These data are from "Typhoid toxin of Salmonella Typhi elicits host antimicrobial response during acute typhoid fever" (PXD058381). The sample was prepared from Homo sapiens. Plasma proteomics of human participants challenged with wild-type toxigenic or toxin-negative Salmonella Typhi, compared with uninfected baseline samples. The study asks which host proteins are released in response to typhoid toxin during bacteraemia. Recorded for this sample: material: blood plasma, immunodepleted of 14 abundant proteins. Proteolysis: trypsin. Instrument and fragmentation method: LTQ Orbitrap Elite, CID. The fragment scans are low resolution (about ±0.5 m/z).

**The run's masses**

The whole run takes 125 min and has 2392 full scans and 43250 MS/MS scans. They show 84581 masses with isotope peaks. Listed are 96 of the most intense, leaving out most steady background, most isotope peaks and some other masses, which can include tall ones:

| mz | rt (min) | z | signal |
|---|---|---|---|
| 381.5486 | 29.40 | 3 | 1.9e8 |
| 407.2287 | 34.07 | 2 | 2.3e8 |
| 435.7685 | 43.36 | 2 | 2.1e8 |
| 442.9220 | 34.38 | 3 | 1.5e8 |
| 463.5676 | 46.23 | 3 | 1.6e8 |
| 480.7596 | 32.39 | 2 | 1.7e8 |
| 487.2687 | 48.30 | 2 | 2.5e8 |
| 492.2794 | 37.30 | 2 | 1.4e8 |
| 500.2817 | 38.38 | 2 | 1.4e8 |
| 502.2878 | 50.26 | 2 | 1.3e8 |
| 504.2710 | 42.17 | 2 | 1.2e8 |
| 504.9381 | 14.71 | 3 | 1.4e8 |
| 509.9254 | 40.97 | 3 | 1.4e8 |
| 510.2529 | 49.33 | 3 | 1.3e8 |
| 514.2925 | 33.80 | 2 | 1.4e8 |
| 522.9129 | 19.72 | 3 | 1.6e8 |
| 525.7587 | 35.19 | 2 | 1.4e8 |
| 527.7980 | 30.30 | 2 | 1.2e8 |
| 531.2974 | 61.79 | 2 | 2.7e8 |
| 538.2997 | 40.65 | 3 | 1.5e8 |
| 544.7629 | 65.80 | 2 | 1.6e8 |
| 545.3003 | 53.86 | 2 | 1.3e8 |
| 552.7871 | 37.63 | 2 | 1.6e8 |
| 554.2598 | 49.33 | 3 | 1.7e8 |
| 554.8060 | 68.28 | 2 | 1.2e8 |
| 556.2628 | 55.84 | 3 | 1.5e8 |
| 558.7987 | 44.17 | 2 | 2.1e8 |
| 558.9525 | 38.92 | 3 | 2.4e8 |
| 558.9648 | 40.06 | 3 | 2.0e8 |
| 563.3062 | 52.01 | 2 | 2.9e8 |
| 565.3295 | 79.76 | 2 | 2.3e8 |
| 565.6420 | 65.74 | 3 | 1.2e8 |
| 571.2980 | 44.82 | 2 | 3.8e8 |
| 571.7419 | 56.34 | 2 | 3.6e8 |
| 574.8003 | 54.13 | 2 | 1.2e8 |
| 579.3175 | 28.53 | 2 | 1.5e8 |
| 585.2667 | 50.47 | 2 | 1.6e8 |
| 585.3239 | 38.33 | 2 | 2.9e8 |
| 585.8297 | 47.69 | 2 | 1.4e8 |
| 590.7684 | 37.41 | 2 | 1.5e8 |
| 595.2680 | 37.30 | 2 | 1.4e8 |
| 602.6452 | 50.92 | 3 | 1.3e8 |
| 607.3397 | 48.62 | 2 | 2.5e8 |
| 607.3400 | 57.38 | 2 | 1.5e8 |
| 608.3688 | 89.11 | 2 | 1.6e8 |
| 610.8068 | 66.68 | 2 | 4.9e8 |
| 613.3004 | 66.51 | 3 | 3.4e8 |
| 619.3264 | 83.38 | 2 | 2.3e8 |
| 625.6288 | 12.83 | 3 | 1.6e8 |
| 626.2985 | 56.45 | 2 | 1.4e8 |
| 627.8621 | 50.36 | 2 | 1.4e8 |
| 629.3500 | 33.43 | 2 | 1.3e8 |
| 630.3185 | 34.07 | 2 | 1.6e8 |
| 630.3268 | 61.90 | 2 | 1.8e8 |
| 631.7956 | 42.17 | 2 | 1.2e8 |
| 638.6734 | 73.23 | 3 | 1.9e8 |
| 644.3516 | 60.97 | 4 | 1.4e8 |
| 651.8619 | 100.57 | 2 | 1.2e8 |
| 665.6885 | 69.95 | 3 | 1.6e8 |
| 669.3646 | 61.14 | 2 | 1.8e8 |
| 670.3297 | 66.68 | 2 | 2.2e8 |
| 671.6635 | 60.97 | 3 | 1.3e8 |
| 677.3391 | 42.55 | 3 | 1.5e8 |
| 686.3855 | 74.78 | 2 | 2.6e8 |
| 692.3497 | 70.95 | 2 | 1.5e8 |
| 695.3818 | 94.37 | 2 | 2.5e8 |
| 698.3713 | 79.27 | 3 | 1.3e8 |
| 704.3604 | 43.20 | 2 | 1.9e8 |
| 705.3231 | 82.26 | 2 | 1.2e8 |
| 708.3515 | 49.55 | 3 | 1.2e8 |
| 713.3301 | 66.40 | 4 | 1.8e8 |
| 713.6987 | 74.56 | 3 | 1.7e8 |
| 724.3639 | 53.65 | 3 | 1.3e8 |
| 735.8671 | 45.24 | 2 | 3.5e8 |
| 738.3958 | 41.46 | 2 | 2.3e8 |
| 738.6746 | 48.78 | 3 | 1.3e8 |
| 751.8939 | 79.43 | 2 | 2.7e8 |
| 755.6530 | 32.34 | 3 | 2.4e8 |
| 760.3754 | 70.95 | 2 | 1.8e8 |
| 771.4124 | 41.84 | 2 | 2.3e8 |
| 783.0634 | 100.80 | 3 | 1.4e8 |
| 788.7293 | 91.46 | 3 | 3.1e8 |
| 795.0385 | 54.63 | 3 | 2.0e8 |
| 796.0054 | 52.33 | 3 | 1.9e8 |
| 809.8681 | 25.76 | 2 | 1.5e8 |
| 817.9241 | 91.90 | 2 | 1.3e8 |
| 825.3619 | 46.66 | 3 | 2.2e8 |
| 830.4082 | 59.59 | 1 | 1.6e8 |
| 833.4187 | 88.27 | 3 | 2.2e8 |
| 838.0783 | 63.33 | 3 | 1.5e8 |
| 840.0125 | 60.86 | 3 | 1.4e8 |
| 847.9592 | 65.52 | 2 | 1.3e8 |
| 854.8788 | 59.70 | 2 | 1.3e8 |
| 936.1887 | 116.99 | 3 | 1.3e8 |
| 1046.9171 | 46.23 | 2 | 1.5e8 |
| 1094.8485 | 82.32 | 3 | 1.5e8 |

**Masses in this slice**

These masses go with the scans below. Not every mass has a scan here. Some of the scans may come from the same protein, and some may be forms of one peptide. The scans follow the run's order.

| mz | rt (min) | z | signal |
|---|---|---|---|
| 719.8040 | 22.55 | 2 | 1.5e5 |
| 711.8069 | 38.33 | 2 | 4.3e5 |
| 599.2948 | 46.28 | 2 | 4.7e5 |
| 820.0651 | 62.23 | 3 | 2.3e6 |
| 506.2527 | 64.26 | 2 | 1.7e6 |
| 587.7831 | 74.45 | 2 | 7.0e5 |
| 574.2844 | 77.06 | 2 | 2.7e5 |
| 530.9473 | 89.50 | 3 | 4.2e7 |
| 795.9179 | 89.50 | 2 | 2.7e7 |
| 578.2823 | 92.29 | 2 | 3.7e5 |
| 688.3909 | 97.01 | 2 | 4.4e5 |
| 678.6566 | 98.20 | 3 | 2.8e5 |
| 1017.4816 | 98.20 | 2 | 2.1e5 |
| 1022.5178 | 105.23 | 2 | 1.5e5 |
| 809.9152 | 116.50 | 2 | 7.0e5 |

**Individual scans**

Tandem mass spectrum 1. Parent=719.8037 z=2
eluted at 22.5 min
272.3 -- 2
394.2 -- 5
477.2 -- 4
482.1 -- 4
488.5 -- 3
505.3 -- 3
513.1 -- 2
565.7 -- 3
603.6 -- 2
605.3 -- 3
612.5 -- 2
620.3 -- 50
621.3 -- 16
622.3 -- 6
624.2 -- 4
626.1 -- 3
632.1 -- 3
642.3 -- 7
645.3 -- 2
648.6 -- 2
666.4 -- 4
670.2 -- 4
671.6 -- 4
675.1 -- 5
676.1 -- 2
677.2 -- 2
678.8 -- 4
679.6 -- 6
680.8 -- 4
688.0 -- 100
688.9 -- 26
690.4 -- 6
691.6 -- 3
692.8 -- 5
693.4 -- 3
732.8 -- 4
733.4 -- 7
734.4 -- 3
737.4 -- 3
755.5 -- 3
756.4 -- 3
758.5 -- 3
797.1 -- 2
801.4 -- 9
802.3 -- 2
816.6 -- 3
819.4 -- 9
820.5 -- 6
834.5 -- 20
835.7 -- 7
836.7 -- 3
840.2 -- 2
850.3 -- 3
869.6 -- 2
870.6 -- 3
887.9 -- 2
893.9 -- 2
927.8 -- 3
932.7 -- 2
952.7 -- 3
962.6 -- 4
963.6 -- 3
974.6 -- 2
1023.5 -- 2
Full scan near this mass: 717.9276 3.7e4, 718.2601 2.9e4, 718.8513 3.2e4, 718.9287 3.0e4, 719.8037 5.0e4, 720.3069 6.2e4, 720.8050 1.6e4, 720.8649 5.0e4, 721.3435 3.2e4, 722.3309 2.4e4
Fragment annotation: [(394.2, "y3"), (620.3, "y5"), (733.4, "y6"), (834.5, "y7"), (962.6, "y8"), (477.2, "b4"), (605.3, "b5"), (819.4, "b7"), (505.3, "y4-H2O"), (801.4, "b7-H2O"), (621.3, "y5 iso1"), (734.4, "y6 iso1"), (820.5, "b7 iso1"), (835.7, "y7 iso1"), (963.6, "y8 iso1")]
Leading candidate: C[Pyro-carbamidomethyl]M[Oxidation]ADKTLPEC[Carbamidomethyl]SK
Reliability: good, 90%

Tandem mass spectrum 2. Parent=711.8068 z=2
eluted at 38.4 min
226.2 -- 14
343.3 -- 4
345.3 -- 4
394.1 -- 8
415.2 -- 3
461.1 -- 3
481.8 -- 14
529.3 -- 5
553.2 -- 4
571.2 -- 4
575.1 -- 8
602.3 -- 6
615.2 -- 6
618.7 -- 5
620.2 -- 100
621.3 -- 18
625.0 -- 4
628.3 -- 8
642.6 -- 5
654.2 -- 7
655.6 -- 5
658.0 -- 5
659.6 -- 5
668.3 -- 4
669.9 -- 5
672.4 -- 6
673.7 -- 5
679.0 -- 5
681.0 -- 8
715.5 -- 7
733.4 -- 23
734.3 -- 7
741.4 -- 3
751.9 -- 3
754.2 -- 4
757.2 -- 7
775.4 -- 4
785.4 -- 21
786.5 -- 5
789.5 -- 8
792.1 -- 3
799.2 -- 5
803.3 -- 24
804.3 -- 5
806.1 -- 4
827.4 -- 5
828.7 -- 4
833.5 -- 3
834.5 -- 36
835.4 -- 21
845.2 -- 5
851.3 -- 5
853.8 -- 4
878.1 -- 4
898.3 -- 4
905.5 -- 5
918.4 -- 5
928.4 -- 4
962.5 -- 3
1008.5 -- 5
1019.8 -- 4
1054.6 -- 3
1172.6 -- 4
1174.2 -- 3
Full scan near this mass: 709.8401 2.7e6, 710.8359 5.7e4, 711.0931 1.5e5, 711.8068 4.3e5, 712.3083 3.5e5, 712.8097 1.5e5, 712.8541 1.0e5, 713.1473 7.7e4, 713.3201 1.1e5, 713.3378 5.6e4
Compared with scan 1, the neutral mass is about 15.99 Da lighter. The peaks in common include that scan's y3, y5, y6, y7 and y8. Shifted by that mass: scan 1's b4 to 461.1, b7 to 803.3.
Fragment annotation: [(394.1, "y3"), (620.2, "y5"), (733.4, "y6"), (834.5, "y7"), (962.5, "y8"), (481.8, "y8^2"), (461.1, "b4"), (803.3, "b7"), (602.3, "y5-H2O"), (571.2, "b5-H2O"), (785.4, "b7-H2O"), (775.4, "a7"), (621.3, "y5 iso1"), (734.3, "y6 iso1"), (786.5, "b7-H2O iso1"), (804.3, "b7 iso1"), (835.4, "y7 iso1")]
Leading candidate: C[Pyro-carbamidomethyl]MADKTLPEC[Carbamidomethyl]SK
Reliability: fair, 70%
Alternatives: none of these (speculative, 30%)

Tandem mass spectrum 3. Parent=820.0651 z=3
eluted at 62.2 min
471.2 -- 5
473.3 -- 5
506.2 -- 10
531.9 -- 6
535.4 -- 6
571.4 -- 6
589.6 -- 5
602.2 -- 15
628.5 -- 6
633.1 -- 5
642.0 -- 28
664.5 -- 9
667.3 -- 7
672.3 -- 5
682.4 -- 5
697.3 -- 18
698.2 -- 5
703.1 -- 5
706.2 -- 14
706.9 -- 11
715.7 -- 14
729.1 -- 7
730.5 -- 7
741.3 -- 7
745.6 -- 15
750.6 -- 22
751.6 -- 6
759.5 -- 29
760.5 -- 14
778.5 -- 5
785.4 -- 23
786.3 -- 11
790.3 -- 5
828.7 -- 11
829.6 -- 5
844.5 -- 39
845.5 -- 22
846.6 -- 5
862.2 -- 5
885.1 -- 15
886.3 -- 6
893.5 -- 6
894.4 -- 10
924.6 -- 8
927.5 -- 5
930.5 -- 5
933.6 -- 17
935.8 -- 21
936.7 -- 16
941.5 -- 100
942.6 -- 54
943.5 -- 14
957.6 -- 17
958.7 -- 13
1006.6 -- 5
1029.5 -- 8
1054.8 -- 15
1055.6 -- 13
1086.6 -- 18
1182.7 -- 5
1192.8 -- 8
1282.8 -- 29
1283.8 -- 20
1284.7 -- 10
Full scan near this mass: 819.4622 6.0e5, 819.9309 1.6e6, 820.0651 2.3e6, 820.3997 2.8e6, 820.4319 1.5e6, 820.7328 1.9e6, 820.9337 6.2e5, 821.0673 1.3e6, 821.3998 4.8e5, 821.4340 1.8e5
Fragment annotation: [(730.5, "y6"), (844.5, "y7"), (941.5, "y8"), (1054.8, "y9"), (1182.7, "y10"), (715.7, "y12^2"), (828.7, "y14^2"), (885.1, "y15^2"), (935.8, "y16^2"), (1029.5, "b9"), (703.1, "b12^2"), (759.5, "b13^2"), (672.3, "b6-H2O"), (785.4, "b7-H2O"), (750.6, "b13-H2O^2"), (786.3, "b7-H2O iso1"), (845.5, "y7 iso1"), (942.6, "y8 iso1")]
Leading candidate: C[Pyro-carbamidomethyl]MADKTLPEC[Carbamidomethyl]SKLPNNVLQEK
Reliability: speculative, 35%
Alternatives: none of these (fair, 65%)

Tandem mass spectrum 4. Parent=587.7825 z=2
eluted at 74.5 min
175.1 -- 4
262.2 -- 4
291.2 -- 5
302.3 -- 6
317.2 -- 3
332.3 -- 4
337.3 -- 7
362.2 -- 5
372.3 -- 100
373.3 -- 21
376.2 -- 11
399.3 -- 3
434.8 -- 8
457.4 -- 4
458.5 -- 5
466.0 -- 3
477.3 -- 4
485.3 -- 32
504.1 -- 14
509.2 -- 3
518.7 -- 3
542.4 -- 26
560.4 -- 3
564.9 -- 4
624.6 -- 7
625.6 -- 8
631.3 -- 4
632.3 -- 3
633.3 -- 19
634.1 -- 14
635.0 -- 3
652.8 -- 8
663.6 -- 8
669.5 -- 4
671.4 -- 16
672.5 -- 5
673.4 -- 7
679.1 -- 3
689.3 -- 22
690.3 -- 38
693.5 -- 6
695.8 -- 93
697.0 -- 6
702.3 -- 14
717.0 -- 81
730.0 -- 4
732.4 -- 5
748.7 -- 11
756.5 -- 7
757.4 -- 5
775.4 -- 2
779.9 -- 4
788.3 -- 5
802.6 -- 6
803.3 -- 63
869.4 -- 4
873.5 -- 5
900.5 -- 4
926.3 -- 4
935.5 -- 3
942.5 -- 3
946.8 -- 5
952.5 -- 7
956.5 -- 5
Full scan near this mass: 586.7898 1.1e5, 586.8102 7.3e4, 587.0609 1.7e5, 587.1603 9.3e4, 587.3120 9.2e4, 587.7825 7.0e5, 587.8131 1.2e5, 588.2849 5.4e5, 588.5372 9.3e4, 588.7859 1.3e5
Fragment annotation: [(372.3, "y3"), (485.3, "y4"), (542.4, "y5"), (671.4, "y6"), (802.6, "y7"), (873.5, "y8"), (302.3, "b2"), (504.1, "b4"), (633.3, "b5"), (690.3, "b6"), (803.3, "b7"), (900.5, "b8"), (672.5, "y6 iso1")]
Leading candidate: [Formyl]-IC[Carbamidomethyl]AMEGLPQK
Reliability: good, 90%

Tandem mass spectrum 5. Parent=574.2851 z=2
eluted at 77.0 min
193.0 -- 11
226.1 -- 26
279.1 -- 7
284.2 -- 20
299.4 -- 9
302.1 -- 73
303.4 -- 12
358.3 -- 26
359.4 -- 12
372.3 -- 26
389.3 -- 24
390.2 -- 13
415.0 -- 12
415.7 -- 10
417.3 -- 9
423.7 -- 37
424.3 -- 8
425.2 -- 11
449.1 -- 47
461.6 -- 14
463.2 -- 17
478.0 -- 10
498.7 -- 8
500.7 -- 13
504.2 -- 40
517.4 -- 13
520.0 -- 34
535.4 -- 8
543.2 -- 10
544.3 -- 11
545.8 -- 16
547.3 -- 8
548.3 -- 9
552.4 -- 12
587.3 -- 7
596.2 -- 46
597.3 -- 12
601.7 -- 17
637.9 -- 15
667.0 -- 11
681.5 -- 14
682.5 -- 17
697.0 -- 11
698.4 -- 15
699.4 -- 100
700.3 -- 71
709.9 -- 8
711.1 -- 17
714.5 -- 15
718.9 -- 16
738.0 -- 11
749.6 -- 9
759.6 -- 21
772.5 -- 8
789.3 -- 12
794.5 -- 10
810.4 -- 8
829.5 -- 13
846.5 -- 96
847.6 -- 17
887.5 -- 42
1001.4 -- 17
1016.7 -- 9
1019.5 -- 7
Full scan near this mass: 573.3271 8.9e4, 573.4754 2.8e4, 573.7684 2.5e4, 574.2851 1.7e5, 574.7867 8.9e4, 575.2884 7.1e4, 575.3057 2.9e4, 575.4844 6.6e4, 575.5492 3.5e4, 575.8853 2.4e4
Fragment annotation: [(389.3, "y3"), (552.4, "y4"), (699.4, "y5"), (846.5, "y6"), (423.7, "y6^2"), (504.2, "y7^2"), (302.1, "b2"), (449.1, "b3"), (596.2, "b4"), (1001.4, "b7"), (372.3, "y3-NH3"), (829.5, "y6-NH3"), (284.2, "b2-H2O"), (597.3, "b4 iso1"), (847.6, "y6 iso1")]
Leading candidate: [Formyl]-LC[Carbamidomethyl]FFYNKK
Reliability: good, 90%

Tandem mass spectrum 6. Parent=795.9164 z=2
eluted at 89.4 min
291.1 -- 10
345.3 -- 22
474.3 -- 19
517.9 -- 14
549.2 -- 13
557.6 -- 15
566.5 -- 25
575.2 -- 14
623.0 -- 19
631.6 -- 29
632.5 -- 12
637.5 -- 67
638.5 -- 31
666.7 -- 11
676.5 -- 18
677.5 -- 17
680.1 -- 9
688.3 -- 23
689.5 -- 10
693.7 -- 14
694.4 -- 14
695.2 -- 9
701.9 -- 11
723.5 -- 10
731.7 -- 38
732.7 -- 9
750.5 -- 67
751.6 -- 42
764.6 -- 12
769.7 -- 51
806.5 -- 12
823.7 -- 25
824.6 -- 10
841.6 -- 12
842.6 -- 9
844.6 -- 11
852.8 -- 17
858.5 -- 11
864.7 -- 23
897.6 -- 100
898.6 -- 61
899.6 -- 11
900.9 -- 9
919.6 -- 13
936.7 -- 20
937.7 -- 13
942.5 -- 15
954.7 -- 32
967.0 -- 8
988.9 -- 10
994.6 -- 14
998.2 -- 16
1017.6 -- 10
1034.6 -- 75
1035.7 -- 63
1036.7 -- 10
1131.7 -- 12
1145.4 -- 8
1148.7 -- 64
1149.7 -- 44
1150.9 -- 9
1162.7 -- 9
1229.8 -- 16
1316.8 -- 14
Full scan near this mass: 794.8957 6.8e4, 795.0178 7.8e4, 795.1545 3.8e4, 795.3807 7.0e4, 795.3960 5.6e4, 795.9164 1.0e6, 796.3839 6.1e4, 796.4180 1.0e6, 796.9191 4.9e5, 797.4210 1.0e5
Fragment annotation: [(345.3, "y3"), (474.3, "y4"), (637.5, "y5"), (750.5, "y6"), (897.6, "y7"), (1034.6, "y8"), (517.9, "y8^2"), (1148.7, "y9"), (631.6, "y10^2"), (731.7, "y12^2"), (841.6, "b7"), (954.7, "b8"), (1017.6, "y8-NH3"), (676.5, "b6-H2O"), (936.7, "b8-H2O"), (1229.8, "b10-NH3"), (638.5, "y5 iso1"), (751.6, "y6 iso1"), (898.6, "y7 iso1"), (937.7, "b8-H2O iso1"), (1149.7, "y9 iso1")]
Leading candidate: ESLLNHFLYEVAR
Reliability: firm, 99%

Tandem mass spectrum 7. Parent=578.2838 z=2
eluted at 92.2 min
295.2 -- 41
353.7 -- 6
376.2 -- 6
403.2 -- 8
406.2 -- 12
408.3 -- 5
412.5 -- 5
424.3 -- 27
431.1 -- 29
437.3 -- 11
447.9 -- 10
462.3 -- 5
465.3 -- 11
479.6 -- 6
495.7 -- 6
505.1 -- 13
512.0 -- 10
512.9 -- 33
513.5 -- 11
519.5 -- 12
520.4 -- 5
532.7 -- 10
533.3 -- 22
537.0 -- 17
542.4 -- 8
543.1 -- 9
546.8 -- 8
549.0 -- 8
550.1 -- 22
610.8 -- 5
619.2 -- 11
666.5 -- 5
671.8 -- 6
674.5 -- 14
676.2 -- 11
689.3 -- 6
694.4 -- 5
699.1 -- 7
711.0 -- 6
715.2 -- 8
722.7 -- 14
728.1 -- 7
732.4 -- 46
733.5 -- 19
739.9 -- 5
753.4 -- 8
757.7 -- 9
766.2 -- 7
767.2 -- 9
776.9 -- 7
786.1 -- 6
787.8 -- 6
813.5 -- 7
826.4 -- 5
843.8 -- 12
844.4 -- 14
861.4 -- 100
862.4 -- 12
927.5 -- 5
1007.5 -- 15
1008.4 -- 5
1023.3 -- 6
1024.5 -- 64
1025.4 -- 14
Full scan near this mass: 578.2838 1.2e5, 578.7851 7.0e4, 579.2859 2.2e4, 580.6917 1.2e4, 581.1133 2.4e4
Fragment annotation: [(295.2, "y2"), (424.3, "y3"), (505.1, "b4"), (619.2, "b5"), (732.4, "b6"), (861.4, "b7"), (1024.5, "b8"), (406.2, "y3-H2O"), (715.2, "b6-NH3"), (844.4, "b7-NH3"), (1007.5, "b8-NH3"), (733.5, "b6 iso1"), (862.4, "b7 iso1"), (1025.4, "b8 iso1")]
Leading candidate: FIEDNIEYI
Reliability: firm, 99%

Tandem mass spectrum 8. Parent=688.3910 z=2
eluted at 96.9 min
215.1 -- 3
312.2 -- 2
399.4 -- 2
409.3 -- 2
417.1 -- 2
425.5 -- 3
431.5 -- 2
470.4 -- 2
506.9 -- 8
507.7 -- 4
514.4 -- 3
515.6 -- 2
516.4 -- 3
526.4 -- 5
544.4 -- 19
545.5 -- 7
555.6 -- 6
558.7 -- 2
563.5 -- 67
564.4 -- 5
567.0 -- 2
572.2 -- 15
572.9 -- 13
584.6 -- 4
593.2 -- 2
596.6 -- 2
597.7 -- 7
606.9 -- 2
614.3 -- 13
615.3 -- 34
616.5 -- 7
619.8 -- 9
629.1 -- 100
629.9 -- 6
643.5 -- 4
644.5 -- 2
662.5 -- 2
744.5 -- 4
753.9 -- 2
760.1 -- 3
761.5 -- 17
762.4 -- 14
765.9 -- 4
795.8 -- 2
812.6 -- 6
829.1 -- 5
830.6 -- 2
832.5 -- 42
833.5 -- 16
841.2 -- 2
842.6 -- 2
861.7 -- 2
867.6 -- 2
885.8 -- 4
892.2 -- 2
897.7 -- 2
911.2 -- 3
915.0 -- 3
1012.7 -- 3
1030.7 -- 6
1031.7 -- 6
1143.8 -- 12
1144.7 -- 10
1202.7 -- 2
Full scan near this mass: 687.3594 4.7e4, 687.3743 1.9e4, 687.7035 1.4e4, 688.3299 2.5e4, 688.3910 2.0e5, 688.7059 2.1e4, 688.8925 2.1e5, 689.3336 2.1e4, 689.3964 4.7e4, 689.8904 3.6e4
Fragment annotation: [(544.4, "y5"), (615.3, "y6"), (614.3, "b5"), (761.5, "b6"), (832.5, "b7"), (1030.7, "b9"), (1143.8, "b10"), (572.2, "b10^2"), (629.1, "b11^2"), (526.4, "y5-H2O"), (1012.7, "b9-H2O"), (563.5, "b10-H2O^2"), (545.5, "y5 iso1"), (616.5, "y6 iso1"), (833.5, "b7 iso1"), (1144.7, "b10 iso1")]
Leading candidate: RNPFVFAPTLLT
Reliability: firm, 99%

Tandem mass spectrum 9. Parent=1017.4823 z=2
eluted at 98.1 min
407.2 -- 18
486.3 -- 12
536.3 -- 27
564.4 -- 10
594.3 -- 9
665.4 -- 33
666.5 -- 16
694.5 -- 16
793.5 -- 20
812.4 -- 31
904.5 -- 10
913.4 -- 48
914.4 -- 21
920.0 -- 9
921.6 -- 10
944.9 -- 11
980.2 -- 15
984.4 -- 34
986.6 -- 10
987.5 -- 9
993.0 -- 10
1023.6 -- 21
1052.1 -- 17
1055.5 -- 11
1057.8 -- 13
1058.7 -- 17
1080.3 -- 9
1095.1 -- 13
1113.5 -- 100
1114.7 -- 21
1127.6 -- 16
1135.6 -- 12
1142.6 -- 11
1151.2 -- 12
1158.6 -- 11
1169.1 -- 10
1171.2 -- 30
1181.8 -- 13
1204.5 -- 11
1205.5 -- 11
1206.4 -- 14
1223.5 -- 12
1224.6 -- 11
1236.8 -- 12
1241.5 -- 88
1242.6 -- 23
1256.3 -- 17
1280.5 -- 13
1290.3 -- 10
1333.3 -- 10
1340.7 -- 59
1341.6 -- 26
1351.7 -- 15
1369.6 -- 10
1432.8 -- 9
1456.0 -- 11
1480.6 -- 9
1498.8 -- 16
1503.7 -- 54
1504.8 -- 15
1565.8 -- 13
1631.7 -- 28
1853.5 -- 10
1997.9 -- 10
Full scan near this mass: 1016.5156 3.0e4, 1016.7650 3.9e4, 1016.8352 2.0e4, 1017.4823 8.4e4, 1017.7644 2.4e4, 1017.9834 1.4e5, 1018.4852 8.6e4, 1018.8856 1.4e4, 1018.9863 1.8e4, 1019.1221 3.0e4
Fragment annotation: [(407.2, "y3"), (536.3, "y4"), (665.4, "y5"), (812.4, "y6"), (913.4, "y7"), (984.4, "y8"), (1113.5, "y9"), (1241.5, "y10"), (1340.7, "y11"), (1503.7, "y12"), (1631.7, "y13"), (694.5, "b6"), (793.5, "b7"), (921.6, "b8"), (1369.6, "b12"), (1498.8, "b13"), (904.5, "b8-NH3"), (1351.7, "b12-H2O"), (666.5, "y5 iso1"), (914.4, "y7 iso1"), (1242.6, "y10 iso1"), (1341.6, "y11 iso1"), (1504.8, "y12 iso1")]
Leading candidate: IAFAQYVQEATFEEMEK
Reliability: firm, 99%

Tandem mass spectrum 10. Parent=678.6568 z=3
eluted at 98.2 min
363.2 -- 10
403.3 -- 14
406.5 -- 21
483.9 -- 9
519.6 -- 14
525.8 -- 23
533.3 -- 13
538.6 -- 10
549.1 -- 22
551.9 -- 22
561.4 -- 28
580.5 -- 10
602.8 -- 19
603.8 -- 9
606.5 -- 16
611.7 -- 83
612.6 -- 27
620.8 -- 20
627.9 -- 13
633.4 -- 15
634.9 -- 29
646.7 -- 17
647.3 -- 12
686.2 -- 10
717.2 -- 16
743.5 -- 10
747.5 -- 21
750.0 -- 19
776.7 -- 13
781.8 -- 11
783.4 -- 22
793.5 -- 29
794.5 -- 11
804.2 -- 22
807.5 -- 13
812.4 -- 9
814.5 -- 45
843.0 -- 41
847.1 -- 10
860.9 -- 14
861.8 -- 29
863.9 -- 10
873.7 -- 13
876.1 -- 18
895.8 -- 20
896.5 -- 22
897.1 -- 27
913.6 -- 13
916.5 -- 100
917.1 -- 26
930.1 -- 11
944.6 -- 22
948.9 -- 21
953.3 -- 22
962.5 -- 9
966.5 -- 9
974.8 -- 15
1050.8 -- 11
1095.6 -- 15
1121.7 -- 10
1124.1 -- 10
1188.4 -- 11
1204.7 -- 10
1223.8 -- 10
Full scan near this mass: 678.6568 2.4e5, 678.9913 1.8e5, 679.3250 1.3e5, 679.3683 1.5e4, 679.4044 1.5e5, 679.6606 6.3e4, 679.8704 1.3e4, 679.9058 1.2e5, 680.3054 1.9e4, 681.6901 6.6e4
The same neutral mass as scan 9, at another charge and at about the same time. Recurring here: that scan's b7, y6 and y7.
Fragment annotation: [(812.4, "y6"), (913.6, "y7"), (403.3, "b4"), (793.5, "b7"), (525.8, "b9^2"), (1121.7, "b10"), (561.4, "b10^2"), (611.7, "b11^2"), (750.0, "b13^2"), (814.5, "b14^2"), (944.6, "b16^2"), (843.0, "y14-H2O^2"), (916.5, "y15-H2O^2"), (794.5, "b7 iso1")]
Leading candidate: IAFAQYVQEATFEEMEK
Reliability: good, 85%
Alternatives: none of these (speculative, 15%)

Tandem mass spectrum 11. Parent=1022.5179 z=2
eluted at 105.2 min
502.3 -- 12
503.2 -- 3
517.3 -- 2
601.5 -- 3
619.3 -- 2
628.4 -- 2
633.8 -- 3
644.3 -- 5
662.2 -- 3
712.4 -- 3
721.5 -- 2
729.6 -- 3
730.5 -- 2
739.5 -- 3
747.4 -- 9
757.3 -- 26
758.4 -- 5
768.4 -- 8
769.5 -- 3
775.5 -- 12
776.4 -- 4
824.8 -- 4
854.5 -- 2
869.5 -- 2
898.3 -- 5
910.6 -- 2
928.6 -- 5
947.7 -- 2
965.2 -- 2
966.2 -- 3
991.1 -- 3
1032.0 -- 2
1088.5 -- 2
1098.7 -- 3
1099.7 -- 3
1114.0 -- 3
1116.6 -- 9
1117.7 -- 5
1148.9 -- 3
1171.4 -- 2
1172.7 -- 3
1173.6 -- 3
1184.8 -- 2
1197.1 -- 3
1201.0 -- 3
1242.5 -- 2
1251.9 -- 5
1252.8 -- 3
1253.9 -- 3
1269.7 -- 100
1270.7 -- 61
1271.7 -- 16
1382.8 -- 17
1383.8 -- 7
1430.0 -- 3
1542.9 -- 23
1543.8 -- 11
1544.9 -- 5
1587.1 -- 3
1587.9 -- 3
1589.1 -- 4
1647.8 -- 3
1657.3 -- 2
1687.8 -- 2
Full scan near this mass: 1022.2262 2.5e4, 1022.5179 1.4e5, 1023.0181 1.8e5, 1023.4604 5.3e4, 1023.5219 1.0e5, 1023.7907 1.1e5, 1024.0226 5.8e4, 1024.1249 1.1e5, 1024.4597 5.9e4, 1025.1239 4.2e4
Fragment annotation: [(502.3, "y4"), (928.6, "y8"), (1172.7, "y10"), (1269.7, "y11"), (1382.8, "y12"), (775.5, "b7"), (1116.6, "b10"), (1542.9, "b14"), (712.4, "y6-H2O"), (910.6, "y8-H2O"), (644.3, "b6-H2O"), (854.5, "b8-H2O"), (1098.7, "b10-H2O"), (1099.7, "b10-NH3"), (747.4, "a7"), (503.2, "y4 iso1"), (776.4, "b7 iso1"), (1117.7, "b10 iso1"), (1270.7, "y11 iso1"), (1383.8, "y12 iso1"), (1543.8, "b14 iso1")]
Leading candidate: [Formyl]-KSDVGFLPPFPTLDPEEK
Reliability: speculative, 25%
Alternatives: K[Formyl]SDVGFLPPFPTLDPEEK (speculative, 10%); none of these (fair, 65%)
The site of the modification is ambiguous.

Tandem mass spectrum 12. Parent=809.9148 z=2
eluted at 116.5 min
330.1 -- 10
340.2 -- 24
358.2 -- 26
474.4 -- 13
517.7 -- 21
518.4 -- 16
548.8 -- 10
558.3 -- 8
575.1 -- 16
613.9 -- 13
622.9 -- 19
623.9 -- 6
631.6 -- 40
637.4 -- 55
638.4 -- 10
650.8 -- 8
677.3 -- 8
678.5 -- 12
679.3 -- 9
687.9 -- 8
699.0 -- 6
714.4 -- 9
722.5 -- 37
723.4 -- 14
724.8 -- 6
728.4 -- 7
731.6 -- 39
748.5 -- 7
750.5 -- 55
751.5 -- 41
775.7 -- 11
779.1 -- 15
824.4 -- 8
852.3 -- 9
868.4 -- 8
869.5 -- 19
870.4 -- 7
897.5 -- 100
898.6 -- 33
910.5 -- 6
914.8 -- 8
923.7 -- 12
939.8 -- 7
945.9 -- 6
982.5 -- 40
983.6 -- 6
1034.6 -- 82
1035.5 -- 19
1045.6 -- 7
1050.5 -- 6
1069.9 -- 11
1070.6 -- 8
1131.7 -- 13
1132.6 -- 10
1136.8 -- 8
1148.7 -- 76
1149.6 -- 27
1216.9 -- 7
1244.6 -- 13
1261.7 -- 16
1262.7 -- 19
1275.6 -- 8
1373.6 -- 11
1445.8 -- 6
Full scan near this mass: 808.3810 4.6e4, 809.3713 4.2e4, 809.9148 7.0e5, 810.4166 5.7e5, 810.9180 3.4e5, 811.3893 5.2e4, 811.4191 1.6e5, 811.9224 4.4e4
Compared with scan 6, this peptide measures about 28.00 Da heavier. The peaks in common include that scan's y4, y5, y6, y7, y8, y9, y10^2 and y12^2. Moved by the same mass: that scan's b7 to 869.5, b8 to 982.5.
Fragment annotation: [(474.4, "y4"), (637.4, "y5"), (750.5, "y6"), (897.5, "y7"), (1034.6, "y8"), (1148.7, "y9"), (575.1, "y9^2"), (1261.7, "y10"), (631.6, "y10^2"), (731.6, "y12^2"), (358.2, "b3"), (869.5, "b7"), (982.5, "b8"), (1373.6, "b11"), (1131.7, "y9-NH3"), (1244.6, "y10-NH3"), (340.2, "b3-H2O"), (330.1, "a3"), (722.5, "b6 or y12-H2O^2"), (638.4, "y5 iso1"), (870.4, "b7 iso1"), (898.6, "y7 iso1"), (983.6, "b8 iso1"), (1035.5, "y8 iso1"), (1132.6, "y9-NH3 iso1"), (1149.6, "y9 iso1")]
Leading candidate: [Formyl]-ESLLNHFLYEVAR
Reliability: good, 85%
Alternatives: none of these (speculative, 15%)

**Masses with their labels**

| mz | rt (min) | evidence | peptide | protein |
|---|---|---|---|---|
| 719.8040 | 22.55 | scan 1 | C[Pyro-carbamidomethyl]M[Oxidation]ADKTLPEC[Carbamidomethyl]SK | AFM |
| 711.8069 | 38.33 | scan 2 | C[Pyro-carbamidomethyl]MADKTLPEC[Carbamidomethyl]SK (uncertain) | AFM, if the peptide is right |
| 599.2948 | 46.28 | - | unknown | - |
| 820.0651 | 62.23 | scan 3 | C[Pyro-carbamidomethyl]MADKTLPEC[Carbamidomethyl]SKLPNNVLQEK (only a guess) | AFM, if the peptide is right |
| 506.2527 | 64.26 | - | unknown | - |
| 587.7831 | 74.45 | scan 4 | [Formyl]-IC[Carbamidomethyl]AMEGLPQK | AFM |
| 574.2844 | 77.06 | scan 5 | [Formyl]-LC[Carbamidomethyl]FFYNKK | AFM |
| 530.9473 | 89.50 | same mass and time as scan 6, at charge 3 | ESLLNHFLYEVAR | AFM |
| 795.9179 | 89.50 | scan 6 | ESLLNHFLYEVAR | AFM |
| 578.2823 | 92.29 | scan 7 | FIEDNIEYI | AFM |
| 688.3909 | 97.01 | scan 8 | RNPFVFAPTLLT | AFM |
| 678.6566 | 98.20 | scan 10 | IAFAQYVQEATFEEMEK | AFM |
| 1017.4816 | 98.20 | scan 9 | IAFAQYVQEATFEEMEK | AFM |
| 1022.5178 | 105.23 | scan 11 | [Formyl]-KSDVGFLPPFPTLDPEEK (only a guess) | AFM, if the peptide is right |
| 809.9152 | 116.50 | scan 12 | [Formyl]-ESLLNHFLYEVAR | AFM |

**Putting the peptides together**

- Scans 1, 4, 5, 6, 7, 8, 9, 10 and 12: 7 peptides of Afamin (AFM, P43652). These scans cover residues 38-46, 49-65, 77-88, 98-107, 123-130 and 156-180 of its 599 residues. Scans 2, 3 and 11 may belong here too.